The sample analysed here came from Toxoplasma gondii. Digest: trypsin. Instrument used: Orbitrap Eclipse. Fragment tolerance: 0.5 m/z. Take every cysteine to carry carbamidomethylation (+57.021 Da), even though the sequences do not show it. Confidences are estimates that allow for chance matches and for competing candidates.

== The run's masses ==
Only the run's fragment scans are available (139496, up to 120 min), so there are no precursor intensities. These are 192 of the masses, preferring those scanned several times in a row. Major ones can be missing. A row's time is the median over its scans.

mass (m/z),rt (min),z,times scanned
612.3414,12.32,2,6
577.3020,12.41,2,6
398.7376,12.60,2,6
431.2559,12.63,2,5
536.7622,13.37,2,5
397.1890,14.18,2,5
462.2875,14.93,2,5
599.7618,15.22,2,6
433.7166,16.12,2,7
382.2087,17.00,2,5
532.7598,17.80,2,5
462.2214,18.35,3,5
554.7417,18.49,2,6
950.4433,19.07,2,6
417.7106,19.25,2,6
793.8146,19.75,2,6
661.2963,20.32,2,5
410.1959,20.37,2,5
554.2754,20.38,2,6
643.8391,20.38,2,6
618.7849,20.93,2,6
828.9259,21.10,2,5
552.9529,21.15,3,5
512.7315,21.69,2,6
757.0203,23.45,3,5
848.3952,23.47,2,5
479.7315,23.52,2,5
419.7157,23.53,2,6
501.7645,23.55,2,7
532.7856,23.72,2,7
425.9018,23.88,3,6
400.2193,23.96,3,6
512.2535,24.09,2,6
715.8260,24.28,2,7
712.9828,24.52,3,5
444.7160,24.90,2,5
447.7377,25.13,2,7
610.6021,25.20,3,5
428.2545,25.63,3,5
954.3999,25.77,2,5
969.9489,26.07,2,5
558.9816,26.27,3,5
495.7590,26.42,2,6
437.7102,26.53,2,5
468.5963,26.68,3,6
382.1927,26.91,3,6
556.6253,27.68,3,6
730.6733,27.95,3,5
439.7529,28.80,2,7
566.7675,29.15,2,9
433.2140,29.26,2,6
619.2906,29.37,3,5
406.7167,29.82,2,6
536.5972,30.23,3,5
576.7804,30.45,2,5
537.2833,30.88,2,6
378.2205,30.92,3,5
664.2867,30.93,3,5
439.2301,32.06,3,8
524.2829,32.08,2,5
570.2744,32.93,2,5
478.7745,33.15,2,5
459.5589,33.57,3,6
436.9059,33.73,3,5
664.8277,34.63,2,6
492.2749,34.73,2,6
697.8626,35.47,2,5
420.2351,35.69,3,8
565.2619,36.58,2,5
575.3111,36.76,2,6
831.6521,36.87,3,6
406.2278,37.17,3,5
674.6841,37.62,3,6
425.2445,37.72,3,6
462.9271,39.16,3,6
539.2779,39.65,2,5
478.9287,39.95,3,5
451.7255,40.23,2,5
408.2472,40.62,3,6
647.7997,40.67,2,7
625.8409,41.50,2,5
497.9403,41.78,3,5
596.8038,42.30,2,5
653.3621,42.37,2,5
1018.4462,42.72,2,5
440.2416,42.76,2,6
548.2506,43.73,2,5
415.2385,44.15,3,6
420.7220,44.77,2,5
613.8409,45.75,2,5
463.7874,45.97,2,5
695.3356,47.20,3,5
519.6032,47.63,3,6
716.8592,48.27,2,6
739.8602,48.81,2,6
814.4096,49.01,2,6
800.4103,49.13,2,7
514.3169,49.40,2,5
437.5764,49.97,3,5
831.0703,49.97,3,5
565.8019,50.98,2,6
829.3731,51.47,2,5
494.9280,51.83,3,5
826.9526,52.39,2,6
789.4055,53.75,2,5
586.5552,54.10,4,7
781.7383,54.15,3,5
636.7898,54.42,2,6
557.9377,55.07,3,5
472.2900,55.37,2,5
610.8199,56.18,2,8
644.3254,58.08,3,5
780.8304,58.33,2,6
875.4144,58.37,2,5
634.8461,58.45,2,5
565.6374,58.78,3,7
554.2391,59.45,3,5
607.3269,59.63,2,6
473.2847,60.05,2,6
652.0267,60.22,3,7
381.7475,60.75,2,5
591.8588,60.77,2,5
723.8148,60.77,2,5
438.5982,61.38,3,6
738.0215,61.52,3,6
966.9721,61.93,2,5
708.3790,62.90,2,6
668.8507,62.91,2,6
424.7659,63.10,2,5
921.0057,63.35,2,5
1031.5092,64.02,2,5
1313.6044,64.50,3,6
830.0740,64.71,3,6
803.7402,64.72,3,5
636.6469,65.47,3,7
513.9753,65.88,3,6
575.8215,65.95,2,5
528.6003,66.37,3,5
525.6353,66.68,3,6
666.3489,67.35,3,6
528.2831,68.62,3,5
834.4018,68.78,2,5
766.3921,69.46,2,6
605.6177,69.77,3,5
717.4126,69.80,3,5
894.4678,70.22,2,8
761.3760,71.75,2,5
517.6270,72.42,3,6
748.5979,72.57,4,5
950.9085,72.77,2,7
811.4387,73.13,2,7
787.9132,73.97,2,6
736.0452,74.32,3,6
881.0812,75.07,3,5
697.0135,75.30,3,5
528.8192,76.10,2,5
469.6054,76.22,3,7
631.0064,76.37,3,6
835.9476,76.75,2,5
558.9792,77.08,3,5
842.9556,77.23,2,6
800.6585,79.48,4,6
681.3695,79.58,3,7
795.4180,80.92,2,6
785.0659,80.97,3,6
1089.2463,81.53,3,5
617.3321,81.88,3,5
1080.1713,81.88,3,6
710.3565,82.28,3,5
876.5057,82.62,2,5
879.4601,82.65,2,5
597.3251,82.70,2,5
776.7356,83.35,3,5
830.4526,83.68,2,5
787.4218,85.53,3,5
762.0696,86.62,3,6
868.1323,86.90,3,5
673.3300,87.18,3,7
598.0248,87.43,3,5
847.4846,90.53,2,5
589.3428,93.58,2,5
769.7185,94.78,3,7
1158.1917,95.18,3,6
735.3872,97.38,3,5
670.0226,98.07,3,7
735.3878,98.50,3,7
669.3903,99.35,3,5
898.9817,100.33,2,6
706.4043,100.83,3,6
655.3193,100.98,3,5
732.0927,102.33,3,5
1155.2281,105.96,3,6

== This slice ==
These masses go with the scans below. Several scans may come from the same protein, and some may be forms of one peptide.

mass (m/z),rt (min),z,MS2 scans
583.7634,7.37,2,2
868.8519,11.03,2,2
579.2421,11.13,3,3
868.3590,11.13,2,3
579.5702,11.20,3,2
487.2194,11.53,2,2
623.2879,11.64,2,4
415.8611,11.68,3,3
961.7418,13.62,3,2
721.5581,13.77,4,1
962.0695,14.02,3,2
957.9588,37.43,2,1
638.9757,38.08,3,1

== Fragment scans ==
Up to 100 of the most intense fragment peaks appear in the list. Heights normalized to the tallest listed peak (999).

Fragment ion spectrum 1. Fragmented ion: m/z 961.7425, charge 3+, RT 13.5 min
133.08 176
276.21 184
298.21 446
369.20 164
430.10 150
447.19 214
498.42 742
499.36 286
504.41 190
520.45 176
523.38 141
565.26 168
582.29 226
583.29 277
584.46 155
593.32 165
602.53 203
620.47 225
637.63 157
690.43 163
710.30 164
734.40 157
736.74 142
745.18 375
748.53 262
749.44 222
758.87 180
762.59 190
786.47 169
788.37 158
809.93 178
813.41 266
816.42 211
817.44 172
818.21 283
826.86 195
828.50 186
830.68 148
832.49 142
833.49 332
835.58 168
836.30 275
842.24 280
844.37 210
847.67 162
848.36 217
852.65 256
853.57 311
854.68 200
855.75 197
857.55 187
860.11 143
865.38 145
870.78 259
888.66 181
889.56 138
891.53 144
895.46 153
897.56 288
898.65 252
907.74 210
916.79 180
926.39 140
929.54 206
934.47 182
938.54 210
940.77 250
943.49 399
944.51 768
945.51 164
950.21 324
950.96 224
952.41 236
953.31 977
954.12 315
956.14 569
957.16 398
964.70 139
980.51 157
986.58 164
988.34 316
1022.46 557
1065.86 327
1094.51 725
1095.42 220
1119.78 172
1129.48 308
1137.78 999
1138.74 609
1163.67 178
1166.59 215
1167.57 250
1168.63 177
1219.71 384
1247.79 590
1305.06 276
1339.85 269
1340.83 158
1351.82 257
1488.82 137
Proposed sequence: CDNGYSGSASATSHHGKGESGSEGSLSEK [99%]
Peaks accounted for: 133.08 [a1], 276.21 [y2], 430.10 [b4-NH3], 447.19 [b4], 620.47 [y6], 745.18 [y15^2+], 786.47 [b16-H2O^2+], 813.41 [y16^2+ or y25^3+], 836.30 [y8], 907.74 [y18^2+], 952.41 [b19^2+], 956.14 [precursor-H2O^3+], 980.51 [y10], 986.58 [y20^2+], 1022.46 [y21^2+], 1065.86 [y22^2+], 1137.78 [y24^2+], 1166.59 [y12], 1247.79 [y26^2+], 1351.82 [y14], 1488.82 [y15]

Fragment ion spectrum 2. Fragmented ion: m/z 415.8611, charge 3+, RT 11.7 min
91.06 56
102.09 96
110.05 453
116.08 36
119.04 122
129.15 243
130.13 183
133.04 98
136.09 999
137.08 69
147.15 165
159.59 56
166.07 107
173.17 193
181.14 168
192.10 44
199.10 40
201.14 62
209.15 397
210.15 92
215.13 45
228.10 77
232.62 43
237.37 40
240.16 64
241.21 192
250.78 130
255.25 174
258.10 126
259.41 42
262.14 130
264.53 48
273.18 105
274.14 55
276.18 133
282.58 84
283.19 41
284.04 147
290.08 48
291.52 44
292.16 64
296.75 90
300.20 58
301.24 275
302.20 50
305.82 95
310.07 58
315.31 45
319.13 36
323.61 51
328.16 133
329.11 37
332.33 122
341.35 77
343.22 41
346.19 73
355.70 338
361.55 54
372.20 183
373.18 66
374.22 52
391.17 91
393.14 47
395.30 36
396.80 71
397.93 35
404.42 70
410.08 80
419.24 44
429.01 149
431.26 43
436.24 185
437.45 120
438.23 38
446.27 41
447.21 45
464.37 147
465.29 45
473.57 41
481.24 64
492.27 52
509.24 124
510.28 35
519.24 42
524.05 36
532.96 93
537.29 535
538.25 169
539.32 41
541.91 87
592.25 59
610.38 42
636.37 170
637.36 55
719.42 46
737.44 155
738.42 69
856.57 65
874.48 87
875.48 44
Proposed sequence: YHAHTVTCEK [99%]
Peaks accounted for: 110.05 [H immonium], 129.15 [y1-H2O], 136.09 [Y immonium], 147.15 [y1], 255.25 [b4^2+], 273.18 [a2], 276.18 [y2], 283.19 [b2-H2O], 296.75 [b5-H2O^2+], 301.24 [b2], 305.82 [b5^2+], 372.20 [b3], 373.18 [b3 isotope], 410.08 [precursor-H2O^3+], 419.24 [y3-NH3], 436.24 [y3], 464.37 [y8-H2O^2+], 509.24 [b4], 510.28 [b4 isotope], 519.24 [y4-H2O], 532.96 [y9-H2O^2+], 537.29 [y4], 538.25 [y4 isotope], 541.91 [y9^2+], 610.38 [b5], 636.37 [y5], 637.36 [y5 isotope], 737.44 [y6], 738.42 [y6 isotope], 874.48 [y7], 875.48 [y7 isotope]

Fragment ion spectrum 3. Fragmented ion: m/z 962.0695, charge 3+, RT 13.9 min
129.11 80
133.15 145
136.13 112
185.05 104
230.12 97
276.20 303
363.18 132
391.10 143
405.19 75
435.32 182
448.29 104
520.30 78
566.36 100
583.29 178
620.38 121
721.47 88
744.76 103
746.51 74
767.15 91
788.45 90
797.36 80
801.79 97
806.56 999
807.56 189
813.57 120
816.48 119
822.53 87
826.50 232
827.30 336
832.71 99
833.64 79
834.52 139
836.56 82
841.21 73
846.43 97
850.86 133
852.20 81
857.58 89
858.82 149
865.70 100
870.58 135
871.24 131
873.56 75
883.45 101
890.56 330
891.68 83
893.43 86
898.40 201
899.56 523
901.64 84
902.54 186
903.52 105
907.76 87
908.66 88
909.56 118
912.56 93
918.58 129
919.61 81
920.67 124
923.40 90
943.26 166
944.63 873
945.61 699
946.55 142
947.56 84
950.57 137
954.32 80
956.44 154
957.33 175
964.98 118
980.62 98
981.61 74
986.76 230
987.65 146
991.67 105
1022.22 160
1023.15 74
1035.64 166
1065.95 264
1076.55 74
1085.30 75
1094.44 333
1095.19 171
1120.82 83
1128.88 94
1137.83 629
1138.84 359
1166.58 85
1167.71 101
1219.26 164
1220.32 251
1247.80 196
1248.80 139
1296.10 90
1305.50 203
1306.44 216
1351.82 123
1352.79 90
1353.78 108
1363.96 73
Proposed sequence: CDN[Deamidated]GYSGSASATSHHGKGESGSEGSLSEK [35%]
Peaks accounted for: 129.11 [y1-H2O], 136.13 [Y immonium], 276.20 [y2], 363.18 [y3], 391.10 [b3], 620.38 [y6], 744.76 [y15^2+], 813.57 [y16^2+], 836.56 [y8], 870.58 [y27^3+ or b27^3+], 893.43 [y9], 943.26 [y19^2+], 980.62 [y10], 981.61 [y10 isotope], 986.76 [y20^2+], 1022.22 [y21^2+], 1094.44 [y23^2+], 1137.83 [y24^2+], 1166.58 [y12], 1219.26 [y25^2+], 1247.80 [y26^2+], 1296.10 [b27-H2O^2+ or y27-H2O^2+], 1305.50 [b27^2+ or y27^2+], 1351.82 [y14], 1352.79 [y14 isotope]

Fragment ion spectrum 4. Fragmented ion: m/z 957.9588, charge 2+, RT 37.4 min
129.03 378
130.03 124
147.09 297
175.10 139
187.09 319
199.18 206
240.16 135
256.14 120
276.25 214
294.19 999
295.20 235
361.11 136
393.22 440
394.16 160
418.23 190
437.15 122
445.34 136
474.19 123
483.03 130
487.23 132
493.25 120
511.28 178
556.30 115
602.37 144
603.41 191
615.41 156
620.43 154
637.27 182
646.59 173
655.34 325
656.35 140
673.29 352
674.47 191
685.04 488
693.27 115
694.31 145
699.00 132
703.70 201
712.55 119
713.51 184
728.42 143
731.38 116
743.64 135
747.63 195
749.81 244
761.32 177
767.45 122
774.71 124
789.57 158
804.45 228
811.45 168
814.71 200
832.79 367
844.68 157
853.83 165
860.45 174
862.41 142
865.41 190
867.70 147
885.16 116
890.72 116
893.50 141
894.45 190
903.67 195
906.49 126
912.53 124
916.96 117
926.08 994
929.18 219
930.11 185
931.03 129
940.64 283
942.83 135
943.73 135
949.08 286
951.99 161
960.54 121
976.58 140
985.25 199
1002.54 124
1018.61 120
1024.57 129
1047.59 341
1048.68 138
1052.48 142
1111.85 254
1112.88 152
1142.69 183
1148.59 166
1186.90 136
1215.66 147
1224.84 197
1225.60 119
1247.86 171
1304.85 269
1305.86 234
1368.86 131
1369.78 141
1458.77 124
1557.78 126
Proposed sequence: GESGSEGSLSEKM[Oxidation]NIVFK [99%]
Peaks accounted for: 129.03 [y1-H2O], 147.09 [y1], 187.09 [b2], 256.14 [b3-H2O], 294.19 [y2], 393.22 [y3], 394.16 [y3 isotope], 418.23 [b5], 556.30 [y9^2+], 602.37 [y5-H2O], 603.41 [y5-NH3], 620.43 [y5], 673.29 [b8-H2O], 674.47 [b8-H2O isotope], 685.04 [y12^2+], 767.45 [y6], 804.45 [b9], 949.08 [precursor-H2O^2+], 1024.57 [y8], 1148.59 [b12], 1368.86 [y12], 1369.78 [y12 isotope]

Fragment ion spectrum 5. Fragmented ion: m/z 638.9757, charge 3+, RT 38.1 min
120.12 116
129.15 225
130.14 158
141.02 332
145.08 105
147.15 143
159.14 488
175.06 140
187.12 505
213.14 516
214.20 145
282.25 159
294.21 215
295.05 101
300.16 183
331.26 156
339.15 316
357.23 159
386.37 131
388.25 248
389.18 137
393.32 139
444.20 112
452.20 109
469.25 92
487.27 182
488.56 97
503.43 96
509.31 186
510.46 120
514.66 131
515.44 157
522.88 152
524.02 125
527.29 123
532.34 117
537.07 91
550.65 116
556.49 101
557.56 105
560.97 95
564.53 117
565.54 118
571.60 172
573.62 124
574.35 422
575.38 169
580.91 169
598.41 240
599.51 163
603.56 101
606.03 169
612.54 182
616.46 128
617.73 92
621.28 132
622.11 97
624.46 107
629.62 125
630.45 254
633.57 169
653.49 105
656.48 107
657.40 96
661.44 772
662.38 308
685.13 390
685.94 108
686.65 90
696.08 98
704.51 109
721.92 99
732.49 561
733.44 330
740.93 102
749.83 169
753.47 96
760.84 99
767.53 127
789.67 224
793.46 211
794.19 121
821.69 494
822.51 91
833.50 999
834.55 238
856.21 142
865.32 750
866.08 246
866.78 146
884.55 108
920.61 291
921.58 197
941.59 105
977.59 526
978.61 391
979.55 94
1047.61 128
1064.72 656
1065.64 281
The same neutral mass as scan 4, at another charge. The peaks in common include scan 4's b2, y1, y2, y3, y6, y9^2+ and y12^2+.
Proposed sequence: GESGSEGSLSEKM[Oxidation]NIVFK [99%]
Peaks accounted for: 120.12 [F immonium], 147.15 [y1], 159.14 [a2], 187.12 [b2], 294.21 [y2], 331.26 [b4], 393.32 [y3], 556.49 [y9^2+], 656.48 [y11^2+], 685.13 [y12^2+], 767.53 [y6], 821.69 [y15^2+], 865.32 [y16^2+]

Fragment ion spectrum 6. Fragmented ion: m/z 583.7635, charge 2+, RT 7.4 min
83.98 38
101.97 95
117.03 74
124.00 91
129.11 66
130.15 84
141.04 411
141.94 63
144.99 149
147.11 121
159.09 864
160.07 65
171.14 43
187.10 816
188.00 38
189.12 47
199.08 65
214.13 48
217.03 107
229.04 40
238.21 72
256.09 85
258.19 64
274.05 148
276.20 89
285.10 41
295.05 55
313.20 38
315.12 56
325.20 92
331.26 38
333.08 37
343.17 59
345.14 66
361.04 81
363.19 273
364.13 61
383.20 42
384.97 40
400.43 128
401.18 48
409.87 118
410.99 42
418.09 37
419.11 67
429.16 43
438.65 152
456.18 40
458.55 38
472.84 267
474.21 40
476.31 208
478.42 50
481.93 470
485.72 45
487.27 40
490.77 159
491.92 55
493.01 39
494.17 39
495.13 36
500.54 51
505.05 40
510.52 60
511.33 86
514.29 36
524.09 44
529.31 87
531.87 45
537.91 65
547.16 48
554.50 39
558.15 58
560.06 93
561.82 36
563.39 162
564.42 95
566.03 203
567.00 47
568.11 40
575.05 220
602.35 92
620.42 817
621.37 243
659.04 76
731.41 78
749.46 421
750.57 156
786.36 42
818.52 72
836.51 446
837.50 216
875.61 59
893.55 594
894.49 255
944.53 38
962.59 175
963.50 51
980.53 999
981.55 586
Against scan 1, the neutral mass is about 1716.69 Da lighter. Shared peaks include that scan's y2, y6, y8 and y10.
Proposed sequence: GESGSEGSLSEK [99%]
Peaks accounted for: 130.15 [y1-NH3], 147.11 [y1], 159.09 [a2], 187.10 [b2], 256.09 [b3-H2O], 258.19 [y2-H2O], 274.05 [b3], 276.20 [y2], 313.20 [b4-H2O], 331.26 [b4], 363.19 [y3], 364.13 [y3 isotope], 476.31 [y4], 481.93 [y10-H2O^2+], 490.77 [y10^2+], 529.31 [b6-H2O], 563.39 [y5], 575.05 [precursor-H2O^2+], 602.35 [y6-H2O], 620.42 [y6], 621.37 [y6 isotope], 731.41 [y7-H2O], 749.46 [y7], 750.57 [y7 isotope], 786.36 [b9-H2O], 818.52 [y8-H2O], 836.51 [y8], 837.50 [y8 isotope], 893.55 [y9], 894.49 [y9 isotope], 962.59 [y10-H2O], 980.53 [y10], 981.55 [y10 isotope]

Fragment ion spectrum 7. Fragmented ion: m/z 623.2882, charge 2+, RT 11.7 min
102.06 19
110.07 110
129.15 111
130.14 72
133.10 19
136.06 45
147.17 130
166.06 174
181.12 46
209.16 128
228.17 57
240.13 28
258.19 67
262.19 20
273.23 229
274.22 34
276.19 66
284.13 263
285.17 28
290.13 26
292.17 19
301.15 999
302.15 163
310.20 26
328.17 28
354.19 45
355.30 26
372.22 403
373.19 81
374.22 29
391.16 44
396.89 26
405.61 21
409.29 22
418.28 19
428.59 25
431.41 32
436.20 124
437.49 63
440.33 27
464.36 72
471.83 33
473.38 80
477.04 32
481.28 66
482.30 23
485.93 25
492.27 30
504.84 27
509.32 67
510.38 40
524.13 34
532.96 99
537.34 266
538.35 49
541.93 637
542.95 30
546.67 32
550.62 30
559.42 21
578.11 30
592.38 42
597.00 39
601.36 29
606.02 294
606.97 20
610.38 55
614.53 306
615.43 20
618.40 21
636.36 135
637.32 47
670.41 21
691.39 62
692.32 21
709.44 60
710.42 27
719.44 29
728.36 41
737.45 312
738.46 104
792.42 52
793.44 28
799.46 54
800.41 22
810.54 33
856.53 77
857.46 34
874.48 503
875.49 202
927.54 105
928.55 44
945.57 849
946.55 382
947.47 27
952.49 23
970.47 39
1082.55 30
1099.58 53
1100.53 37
Same neutral mass as scan 2, at another charge and at about the same time. The peaks in common include scan 2's y1, y2, y3, y4, y5, y6, y7 and y9^2+.
Proposed sequence: YHAHTVTCEK [99%]
Peaks accounted for: 110.07 [H immonium], 129.15 [y1-H2O], 147.17 [y1], 258.19 [y2-H2O], 273.23 [a2], 276.19 [y2], 284.13 [b2-NH3], 301.15 [b2], 354.19 [b3-H2O], 372.22 [b3], 373.19 [b3 isotope], 418.28 [y3-H2O], 436.20 [y3], 481.28 [a4], 509.32 [b4], 532.96 [y9-H2O^2+], 537.34 [y4], 538.35 [y4 isotope], 541.93 [y9^2+], 592.38 [b5-H2O], 610.38 [b5], 614.53 [precursor-H2O^2+], 618.40 [y5-H2O], 636.36 [y5], 637.32 [y5 isotope], 691.39 [b6-H2O], 692.32 [b6-H2O isotope], 709.44 [b6], 710.42 [b6 isotope], 719.44 [y6-H2O], 737.45 [y6], 738.46 [y6 isotope], 792.42 [b7-H2O], 793.44 [b7-H2O isotope], 810.54 [b7], 856.53 [y7-H2O], 874.48 [y7], 875.49 [y7 isotope], 927.54 [y8-H2O], 945.57 [y8], 946.55 [y8 isotope], 952.49 [b8-H2O], 970.47 [b8], 1082.55 [y9], 1099.58 [b9], 1100.53 [b9 isotope]

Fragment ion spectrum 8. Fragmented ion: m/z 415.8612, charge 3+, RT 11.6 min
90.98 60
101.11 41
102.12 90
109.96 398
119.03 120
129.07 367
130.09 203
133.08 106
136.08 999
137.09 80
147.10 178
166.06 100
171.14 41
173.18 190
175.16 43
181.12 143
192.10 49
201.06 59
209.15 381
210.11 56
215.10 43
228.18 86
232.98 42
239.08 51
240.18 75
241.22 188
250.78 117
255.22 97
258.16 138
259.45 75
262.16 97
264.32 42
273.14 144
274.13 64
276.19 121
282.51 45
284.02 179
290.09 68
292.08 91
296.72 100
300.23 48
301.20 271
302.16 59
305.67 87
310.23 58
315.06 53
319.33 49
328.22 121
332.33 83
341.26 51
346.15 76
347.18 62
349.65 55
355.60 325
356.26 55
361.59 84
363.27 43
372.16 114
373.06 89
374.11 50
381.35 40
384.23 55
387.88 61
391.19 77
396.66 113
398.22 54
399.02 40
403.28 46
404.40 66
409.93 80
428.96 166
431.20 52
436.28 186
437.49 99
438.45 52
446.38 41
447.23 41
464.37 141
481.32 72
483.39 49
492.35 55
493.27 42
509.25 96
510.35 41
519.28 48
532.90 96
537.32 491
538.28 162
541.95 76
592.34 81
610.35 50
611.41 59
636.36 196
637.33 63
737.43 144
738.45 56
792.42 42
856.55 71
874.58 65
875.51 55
The same neutral mass as scan 7, in a different charge state and at about the same time. The peaks in common include that scan's b4, b5, y1, y2, y3, y4, y5 and y6.
Proposed sequence: YHAHTVTCEK [99%]
Peaks accounted for: 109.96 [H immonium], 129.07 [y1-H2O], 136.08 [Y immonium], 147.10 [y1], 255.22 [b4^2+], 258.16 [y2-H2O], 273.14 [a2], 276.19 [y2], 296.72 [b5-H2O^2+], 301.20 [b2], 305.67 [b5^2+], 355.60 [b6^2+], 372.16 [b3], 409.93 [precursor-H2O^3+], 428.96 [y7-H2O^2+], 436.28 [y3], 509.25 [b4], 510.35 [b4 isotope], 519.28 [y4-H2O], 537.32 [y4], 538.28 [y4 isotope], 592.34 [b5-H2O], 610.35 [b5], 636.36 [y5], 637.33 [y5 isotope], 737.43 [y6], 738.45 [y6 isotope], 792.42 [b7-H2O]

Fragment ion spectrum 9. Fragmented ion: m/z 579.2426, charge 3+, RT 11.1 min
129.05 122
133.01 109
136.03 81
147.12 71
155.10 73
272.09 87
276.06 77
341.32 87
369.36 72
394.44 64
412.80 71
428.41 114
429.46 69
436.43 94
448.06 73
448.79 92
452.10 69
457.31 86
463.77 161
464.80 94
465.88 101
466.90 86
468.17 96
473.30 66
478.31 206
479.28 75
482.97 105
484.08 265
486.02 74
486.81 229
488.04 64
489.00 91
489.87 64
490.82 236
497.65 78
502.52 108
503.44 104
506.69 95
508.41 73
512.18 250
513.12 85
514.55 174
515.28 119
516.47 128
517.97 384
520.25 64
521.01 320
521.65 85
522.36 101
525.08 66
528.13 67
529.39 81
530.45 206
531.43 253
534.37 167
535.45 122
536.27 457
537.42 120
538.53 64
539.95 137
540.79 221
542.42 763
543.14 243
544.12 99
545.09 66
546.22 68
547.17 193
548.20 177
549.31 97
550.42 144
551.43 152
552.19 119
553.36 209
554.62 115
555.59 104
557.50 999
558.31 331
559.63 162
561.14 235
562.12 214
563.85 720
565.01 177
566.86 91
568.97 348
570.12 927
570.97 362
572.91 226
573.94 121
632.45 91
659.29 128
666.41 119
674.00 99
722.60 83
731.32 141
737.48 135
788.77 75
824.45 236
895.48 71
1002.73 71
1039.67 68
Relative to scan 1, this peptide measures about 1147.50 Da lighter. Shifted by that mass, divided by the ion's charge: scan 1's y15 to 341.32 (y3 here), y24^2+ to 563.85 (y12^2+ here), y26^2+ to 674.00 (y14^2+ here).
Proposed sequence: CDNGYSGSASATSHHGK [99%]
Peaks accounted for: 133.01 [a1], 136.03 [Y immonium], 147.12 [y1], 276.06 [b2], 341.32 [y3], 369.36 [y7^2+], 478.31 [y4], 479.28 [y4 isotope], 563.85 [y12^2+], 666.41 [y6], 674.00 [y14^2+], 737.48 [y7], 824.45 [y8], 895.48 [y9], 1039.67 [y11]

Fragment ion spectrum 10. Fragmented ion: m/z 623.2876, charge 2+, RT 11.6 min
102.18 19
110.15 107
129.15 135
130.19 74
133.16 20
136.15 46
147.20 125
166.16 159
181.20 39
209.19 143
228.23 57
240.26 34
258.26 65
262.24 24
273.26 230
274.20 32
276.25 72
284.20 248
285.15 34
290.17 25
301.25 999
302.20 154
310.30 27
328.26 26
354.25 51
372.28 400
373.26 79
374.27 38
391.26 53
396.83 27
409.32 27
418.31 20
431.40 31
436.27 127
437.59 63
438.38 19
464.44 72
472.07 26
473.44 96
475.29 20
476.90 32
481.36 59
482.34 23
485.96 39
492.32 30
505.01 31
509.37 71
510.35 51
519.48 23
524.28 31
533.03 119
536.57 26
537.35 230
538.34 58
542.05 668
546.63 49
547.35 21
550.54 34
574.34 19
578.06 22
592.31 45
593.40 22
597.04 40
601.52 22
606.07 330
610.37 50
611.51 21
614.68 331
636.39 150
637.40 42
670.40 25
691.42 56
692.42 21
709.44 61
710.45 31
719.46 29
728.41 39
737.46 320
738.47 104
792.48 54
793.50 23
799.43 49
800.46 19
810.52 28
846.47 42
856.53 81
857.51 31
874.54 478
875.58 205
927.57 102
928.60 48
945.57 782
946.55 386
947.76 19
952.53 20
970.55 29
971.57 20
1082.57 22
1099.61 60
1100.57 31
Same neutral mass as scan 2, in a different charge state and at about the same time. Shared peaks include scan 2's y1, y2, y3, y4, y5, y6, y7 and y9^2+.
Proposed sequence: YHAHTVTCEK [99%]
Peaks accounted for: 110.15 [H immonium], 129.15 [y1-H2O], 147.20 [y1], 258.26 [y2-H2O], 273.26 [a2], 276.25 [y2], 284.20 [b2-NH3], 301.25 [b2], 354.25 [b3-H2O], 372.28 [b3], 373.26 [b3 isotope], 418.31 [y3-H2O], 436.27 [y3], 473.44 [y8^2+], 481.36 [a4], 509.37 [b4], 533.03 [y9-H2O^2+], 537.35 [y4], 538.34 [y4 isotope], 542.05 [y9^2+], 592.31 [b5-H2O], 593.40 [b5-H2O isotope], 610.37 [b5], 611.51 [b5 isotope], 614.68 [precursor-H2O^2+], 636.39 [y5], 637.40 [y5 isotope], 691.42 [b6-H2O], 692.42 [b6-H2O isotope], 709.44 [b6], 710.45 [b6 isotope], 719.46 [y6-H2O], 737.46 [y6], 738.47 [y6 isotope], 792.48 [b7-H2O], 793.50 [b7-H2O isotope], 810.52 [b7], 856.53 [y7-H2O], 874.54 [y7], 875.58 [y7 isotope], 927.57 [y8-H2O], 945.57 [y8], 946.55 [y8 isotope], 952.53 [b8-H2O], 970.55 [b8], 971.57 [b8 isotope], 1082.57 [y9], 1099.61 [b9], 1100.57 [b9 isotope]

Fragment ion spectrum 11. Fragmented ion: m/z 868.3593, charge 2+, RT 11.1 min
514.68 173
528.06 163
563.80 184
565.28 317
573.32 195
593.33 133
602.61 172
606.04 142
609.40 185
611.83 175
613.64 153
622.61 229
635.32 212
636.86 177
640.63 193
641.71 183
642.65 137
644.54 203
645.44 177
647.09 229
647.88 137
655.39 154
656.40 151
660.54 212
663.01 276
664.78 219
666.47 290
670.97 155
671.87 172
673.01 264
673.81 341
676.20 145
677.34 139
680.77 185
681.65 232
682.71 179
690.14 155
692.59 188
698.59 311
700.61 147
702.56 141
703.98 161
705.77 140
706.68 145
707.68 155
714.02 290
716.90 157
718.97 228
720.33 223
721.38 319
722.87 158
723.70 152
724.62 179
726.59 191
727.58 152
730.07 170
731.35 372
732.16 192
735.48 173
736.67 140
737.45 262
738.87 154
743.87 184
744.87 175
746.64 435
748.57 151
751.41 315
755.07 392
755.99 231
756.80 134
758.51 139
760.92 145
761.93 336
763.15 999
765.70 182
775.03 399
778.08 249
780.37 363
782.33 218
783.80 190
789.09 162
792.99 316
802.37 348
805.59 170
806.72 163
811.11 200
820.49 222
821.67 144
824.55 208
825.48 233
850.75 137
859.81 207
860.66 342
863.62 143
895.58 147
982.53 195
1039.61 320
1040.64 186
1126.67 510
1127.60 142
Same neutral mass as scan 9, in a different charge state and at about the same time. The peaks in common include that scan's y6, y7, y8, y9, y11 and y14^2+.
Proposed sequence: CDNGYSGSASATSHHGK [98%]
Peaks accounted for: 565.28 [y5], 593.33 [b5-NH3], 666.47 [y6], 673.81 [y14^2+], 698.59 [b14^2+], 737.45 [y7], 824.55 [y8], 895.58 [y9], 982.53 [y10], 1039.61 [y11], 1040.64 [y11 isotope], 1126.67 [y12], 1127.60 [y12 isotope]

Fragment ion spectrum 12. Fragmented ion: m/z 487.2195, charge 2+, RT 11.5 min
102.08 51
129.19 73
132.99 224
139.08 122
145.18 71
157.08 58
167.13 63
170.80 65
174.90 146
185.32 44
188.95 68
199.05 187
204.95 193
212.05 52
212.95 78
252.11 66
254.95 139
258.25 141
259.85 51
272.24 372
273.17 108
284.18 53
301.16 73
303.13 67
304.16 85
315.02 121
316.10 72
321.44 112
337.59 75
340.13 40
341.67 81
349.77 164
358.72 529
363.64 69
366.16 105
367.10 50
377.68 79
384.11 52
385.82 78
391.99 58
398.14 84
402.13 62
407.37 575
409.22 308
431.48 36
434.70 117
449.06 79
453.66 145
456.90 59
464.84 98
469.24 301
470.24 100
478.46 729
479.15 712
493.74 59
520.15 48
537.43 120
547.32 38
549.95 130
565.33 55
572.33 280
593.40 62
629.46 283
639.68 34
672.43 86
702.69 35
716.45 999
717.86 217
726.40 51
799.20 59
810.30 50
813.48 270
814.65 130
Proposed sequence: CPSGYHPR [99%]
Peaks accounted for: 132.99 [a1], 157.08 [y1-H2O], 258.25 [b2], 272.24 [y2], 358.72 [y6^2+], 384.11 [b4-H2O], 402.13 [b4], 407.37 [y7^2+], 409.22 [y3], 478.46 [precursor-H2O^2+], 479.15 [precursor-NH3^2+], 547.32 [b5-H2O], 565.33 [b5], 572.33 [y4], 629.46 [y5], 716.45 [y6], 813.48 [y7], 814.65 [y7 isotope]

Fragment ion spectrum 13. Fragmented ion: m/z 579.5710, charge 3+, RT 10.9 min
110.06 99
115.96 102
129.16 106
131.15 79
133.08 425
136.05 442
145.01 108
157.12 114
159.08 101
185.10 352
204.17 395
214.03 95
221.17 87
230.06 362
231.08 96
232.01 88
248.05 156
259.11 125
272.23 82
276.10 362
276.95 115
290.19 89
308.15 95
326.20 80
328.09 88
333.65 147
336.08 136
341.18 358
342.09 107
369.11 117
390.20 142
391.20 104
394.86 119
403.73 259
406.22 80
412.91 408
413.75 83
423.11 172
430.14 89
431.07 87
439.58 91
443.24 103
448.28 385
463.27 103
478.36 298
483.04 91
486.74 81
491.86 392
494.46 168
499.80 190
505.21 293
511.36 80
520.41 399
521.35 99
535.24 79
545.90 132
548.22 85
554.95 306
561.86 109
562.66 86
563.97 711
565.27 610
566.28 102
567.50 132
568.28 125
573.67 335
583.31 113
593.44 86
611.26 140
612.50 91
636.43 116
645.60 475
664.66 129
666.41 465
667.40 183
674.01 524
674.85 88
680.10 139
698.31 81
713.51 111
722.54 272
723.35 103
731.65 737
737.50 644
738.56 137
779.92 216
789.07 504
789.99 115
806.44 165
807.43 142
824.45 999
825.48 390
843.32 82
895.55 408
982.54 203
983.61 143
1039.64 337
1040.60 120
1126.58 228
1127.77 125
Relative to scan 9, this peptide measures about 0.99 Da heavier. Shared peaks include that scan's y4, y6, y7, y8, y9, y11, y12^2+ and y14^2+.
Proposed sequence: CDN[Deamidated]GYSGSASATSHHGK [95%]
Peaks accounted for: 110.06 [H immonium], 129.16 [y1-H2O], 133.08 [a1], 136.05 [Y immonium], 204.17 [y2], 248.05 [a2], 276.10 [b2], 341.18 [y3], 412.91 [y8^2+], 430.14 [b4-H2O], 448.28 [y9^2+ or b4], 478.36 [y4], 491.86 [y10^2+], 520.41 [y11^2+], 563.97 [y12^2+], 565.27 [y5], 566.28 [y5 isotope], 573.67 [precursor-H2O^3+], 611.26 [b5], 645.60 [y13^2+], 666.41 [y6], 667.40 [y6 isotope], 674.01 [y14^2+], 698.31 [b6], 731.65 [y15^2+], 737.50 [y7], 738.56 [y7 isotope], 789.07 [y16^2+], 824.45 [y8], 825.48 [y8 isotope], 895.55 [y9], 982.54 [y10], 983.61 [y10 isotope], 1039.64 [y11], 1040.60 [y11 isotope], 1126.58 [y12], 1127.77 [y12 isotope]

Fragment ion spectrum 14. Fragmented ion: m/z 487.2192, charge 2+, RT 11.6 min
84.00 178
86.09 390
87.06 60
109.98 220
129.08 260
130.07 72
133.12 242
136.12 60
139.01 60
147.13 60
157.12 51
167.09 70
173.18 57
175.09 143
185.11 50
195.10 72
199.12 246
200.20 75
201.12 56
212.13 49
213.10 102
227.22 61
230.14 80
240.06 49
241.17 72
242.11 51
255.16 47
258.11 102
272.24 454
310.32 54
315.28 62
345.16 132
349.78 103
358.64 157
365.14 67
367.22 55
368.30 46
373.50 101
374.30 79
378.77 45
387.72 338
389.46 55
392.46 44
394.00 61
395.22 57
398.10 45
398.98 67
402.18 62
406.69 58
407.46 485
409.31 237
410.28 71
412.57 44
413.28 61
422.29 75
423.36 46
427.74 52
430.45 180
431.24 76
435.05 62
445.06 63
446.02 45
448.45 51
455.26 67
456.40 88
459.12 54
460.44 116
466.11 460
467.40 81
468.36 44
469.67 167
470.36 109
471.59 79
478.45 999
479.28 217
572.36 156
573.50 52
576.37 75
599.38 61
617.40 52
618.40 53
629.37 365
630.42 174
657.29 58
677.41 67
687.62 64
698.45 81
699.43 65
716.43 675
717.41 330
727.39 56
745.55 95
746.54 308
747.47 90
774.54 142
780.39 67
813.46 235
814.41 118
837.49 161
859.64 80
Same precursor as scan 12 and at about the same time. Recurring here: scan 12's y2, y3, y4, y5, y6, y6^2+, y7 and y7^2+.
Proposed sequence: CPSGYHPR [99%]
Peaks accounted for: 109.98 [H immonium], 133.12 [a1], 136.12 [Y immonium], 175.09 [y1], 230.14 [a2], 240.06 [b2-H2O], 255.16 [y2-NH3], 258.11 [b2], 272.24 [y2], 345.16 [b3], 358.64 [y6^2+], 402.18 [b4], 407.46 [y7^2+], 409.31 [y3], 410.28 [y3 isotope], 478.45 [precursor-H2O^2+], 572.36 [y4], 573.50 [y4 isotope], 629.37 [y5], 630.42 [y5 isotope], 716.43 [y6], 717.41 [y6 isotope], 813.46 [y7], 814.41 [y7 isotope]

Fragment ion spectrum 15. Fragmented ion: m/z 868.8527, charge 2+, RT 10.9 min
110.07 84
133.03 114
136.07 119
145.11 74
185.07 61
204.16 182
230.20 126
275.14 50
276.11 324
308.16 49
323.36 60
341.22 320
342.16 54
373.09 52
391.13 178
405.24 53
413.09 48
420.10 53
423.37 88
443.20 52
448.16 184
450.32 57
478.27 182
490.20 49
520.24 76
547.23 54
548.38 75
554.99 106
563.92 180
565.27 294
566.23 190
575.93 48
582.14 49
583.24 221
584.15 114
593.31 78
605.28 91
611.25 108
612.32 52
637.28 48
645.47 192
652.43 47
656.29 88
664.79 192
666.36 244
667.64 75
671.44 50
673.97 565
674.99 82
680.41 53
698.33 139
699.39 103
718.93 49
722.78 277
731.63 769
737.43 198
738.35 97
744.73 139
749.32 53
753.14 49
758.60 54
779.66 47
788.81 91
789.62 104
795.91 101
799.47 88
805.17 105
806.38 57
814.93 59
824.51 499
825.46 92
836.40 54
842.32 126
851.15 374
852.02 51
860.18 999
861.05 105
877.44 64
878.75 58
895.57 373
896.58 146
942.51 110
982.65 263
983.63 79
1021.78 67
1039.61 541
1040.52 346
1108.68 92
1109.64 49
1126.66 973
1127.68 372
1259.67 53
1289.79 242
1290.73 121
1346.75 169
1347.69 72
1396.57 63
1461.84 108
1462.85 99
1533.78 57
The same neutral mass as scan 13, in a different charge state and at about the same time. Shared peaks include scan 13's y11, y11^2+, y12, y12^2+, y13^2+, y14^2+, y15^2+ and y16^2+.
Proposed sequence: CDN[Deamidated]GYSGSASATSHHGK [99%]
Peaks accounted for: 110.07 [H immonium], 133.03 [a1], 136.07 [Y immonium], 204.16 [y2], 276.11 [b2], 341.22 [y3], 373.09 [b3-H2O], 391.13 [b3], 420.10 [a4], 448.16 [b4], 478.27 [y4], 520.24 [y11^2+], 547.23 [y5-H2O], 548.38 [y5-NH3], 554.99 [y12-H2O^2+], 563.92 [y12^2+], 565.27 [y5], 583.24 [a5], 593.31 [b5-H2O], 611.25 [b5], 612.32 [b5 isotope], 645.47 [y13^2+], 666.36 [y6], 673.97 [y14^2+], 698.33 [b6], 731.63 [y15^2+], 737.43 [y7], 788.81 [y16^2+], 795.91 [b16^2+], 824.51 [y8], 825.46 [y8 isotope], 842.32 [b8], 860.18 [precursor-H2O^2+], 877.44 [y9-H2O], 895.57 [y9], 896.58 [y9 isotope], 982.65 [y10], 983.63 [y10 isotope], 1039.61 [y11], 1040.52 [y11 isotope], 1126.66 [y12], 1127.68 [y12 isotope], 1289.79 [y13], 1290.73 [y13 isotope], 1346.75 [y14], 1347.69 [y14 isotope], 1396.57 [b14]

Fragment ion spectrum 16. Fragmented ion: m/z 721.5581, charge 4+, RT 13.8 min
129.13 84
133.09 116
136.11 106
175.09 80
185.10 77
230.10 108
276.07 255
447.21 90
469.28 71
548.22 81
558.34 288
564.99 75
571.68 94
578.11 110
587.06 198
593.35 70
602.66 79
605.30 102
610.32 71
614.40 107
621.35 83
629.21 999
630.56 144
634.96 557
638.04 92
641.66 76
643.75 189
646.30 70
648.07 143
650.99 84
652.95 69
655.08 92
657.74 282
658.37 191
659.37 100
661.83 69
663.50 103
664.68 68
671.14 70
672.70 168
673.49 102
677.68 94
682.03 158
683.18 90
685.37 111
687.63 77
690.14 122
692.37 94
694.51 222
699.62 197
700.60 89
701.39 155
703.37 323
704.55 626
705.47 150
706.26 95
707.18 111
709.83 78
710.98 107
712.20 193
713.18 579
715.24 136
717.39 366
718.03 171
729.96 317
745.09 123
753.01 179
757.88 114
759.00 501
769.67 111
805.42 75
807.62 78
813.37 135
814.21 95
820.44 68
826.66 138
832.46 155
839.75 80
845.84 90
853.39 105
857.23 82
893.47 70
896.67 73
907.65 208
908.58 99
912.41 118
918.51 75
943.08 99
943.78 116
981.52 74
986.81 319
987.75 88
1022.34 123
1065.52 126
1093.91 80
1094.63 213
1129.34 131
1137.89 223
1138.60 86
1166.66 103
Same neutral mass as scan 1, at another charge and at about the same time. Recurring here: that scan's b4, y12, y15^2+, y18^2+, y20^2+, y21^2+, y22^2+ and y24^2+.
Proposed sequence: CDNGYSGSASATSHHGKGESGSEGSLSEK [99%]
Peaks accounted for: 129.13 [y1-H2O], 133.09 [a1], 136.11 [Y immonium], 276.07 [y2 or b2], 447.21 [b4], 610.32 [b5], 629.21 [y19^3+], 717.39 [precursor-H2O^4+], 729.96 [y23^3+], 745.09 [y15^2+], 759.00 [y24^3+], 857.23 [y17^2+], 893.47 [y9], 907.65 [y18^2+], 912.41 [b9], 943.08 [y19^2+], 986.81 [y20^2+], 1022.34 [y21^2+], 1065.52 [y22^2+], 1093.91 [y23^2+], 1137.89 [y24^2+], 1166.66 [y12]

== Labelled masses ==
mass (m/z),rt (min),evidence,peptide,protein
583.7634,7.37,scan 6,GESGSEGSLSEK,MIC3
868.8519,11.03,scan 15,CDN[Deamidated]GYSGSASATSHHGK,MIC3
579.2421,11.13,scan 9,CDNGYSGSASATSHHGK,MIC3
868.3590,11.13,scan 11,CDNGYSGSASATSHHGK,MIC3
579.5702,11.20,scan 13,CDN[Deamidated]GYSGSASATSHHGK,MIC3
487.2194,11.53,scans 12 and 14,CPSGYHPR,MIC3
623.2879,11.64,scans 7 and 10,YHAHTVTCEK,MIC3
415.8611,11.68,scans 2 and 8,YHAHTVTCEK,MIC3
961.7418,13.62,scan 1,CDNGYSGSASATSHHGKGESGSEGSLSEK,MIC3
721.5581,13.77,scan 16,CDNGYSGSASATSHHGKGESGSEGSLSEK,MIC3
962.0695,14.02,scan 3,CDN[Deamidated]GYSGSASATSHHGKGESGSEGSLSEK (only a guess),"MIC3, if the peptide is right"
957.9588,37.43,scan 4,GESGSEGSLSEKM[Oxidation]NIVFK,MIC3
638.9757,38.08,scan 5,GESGSEGSLSEKM[Oxidation]NIVFK,MIC3

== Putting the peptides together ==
- Scans 1, 2, 4, 5, 6, 7, 8, 9, 10, 11, 12, 13, 14, 15 and 16: 6 peptides of Micronemal protein 3 (MIC3, A0A7J6KDB0). These scans cover residues 304-356 of its 383 residues. Scan 3 may belong here too.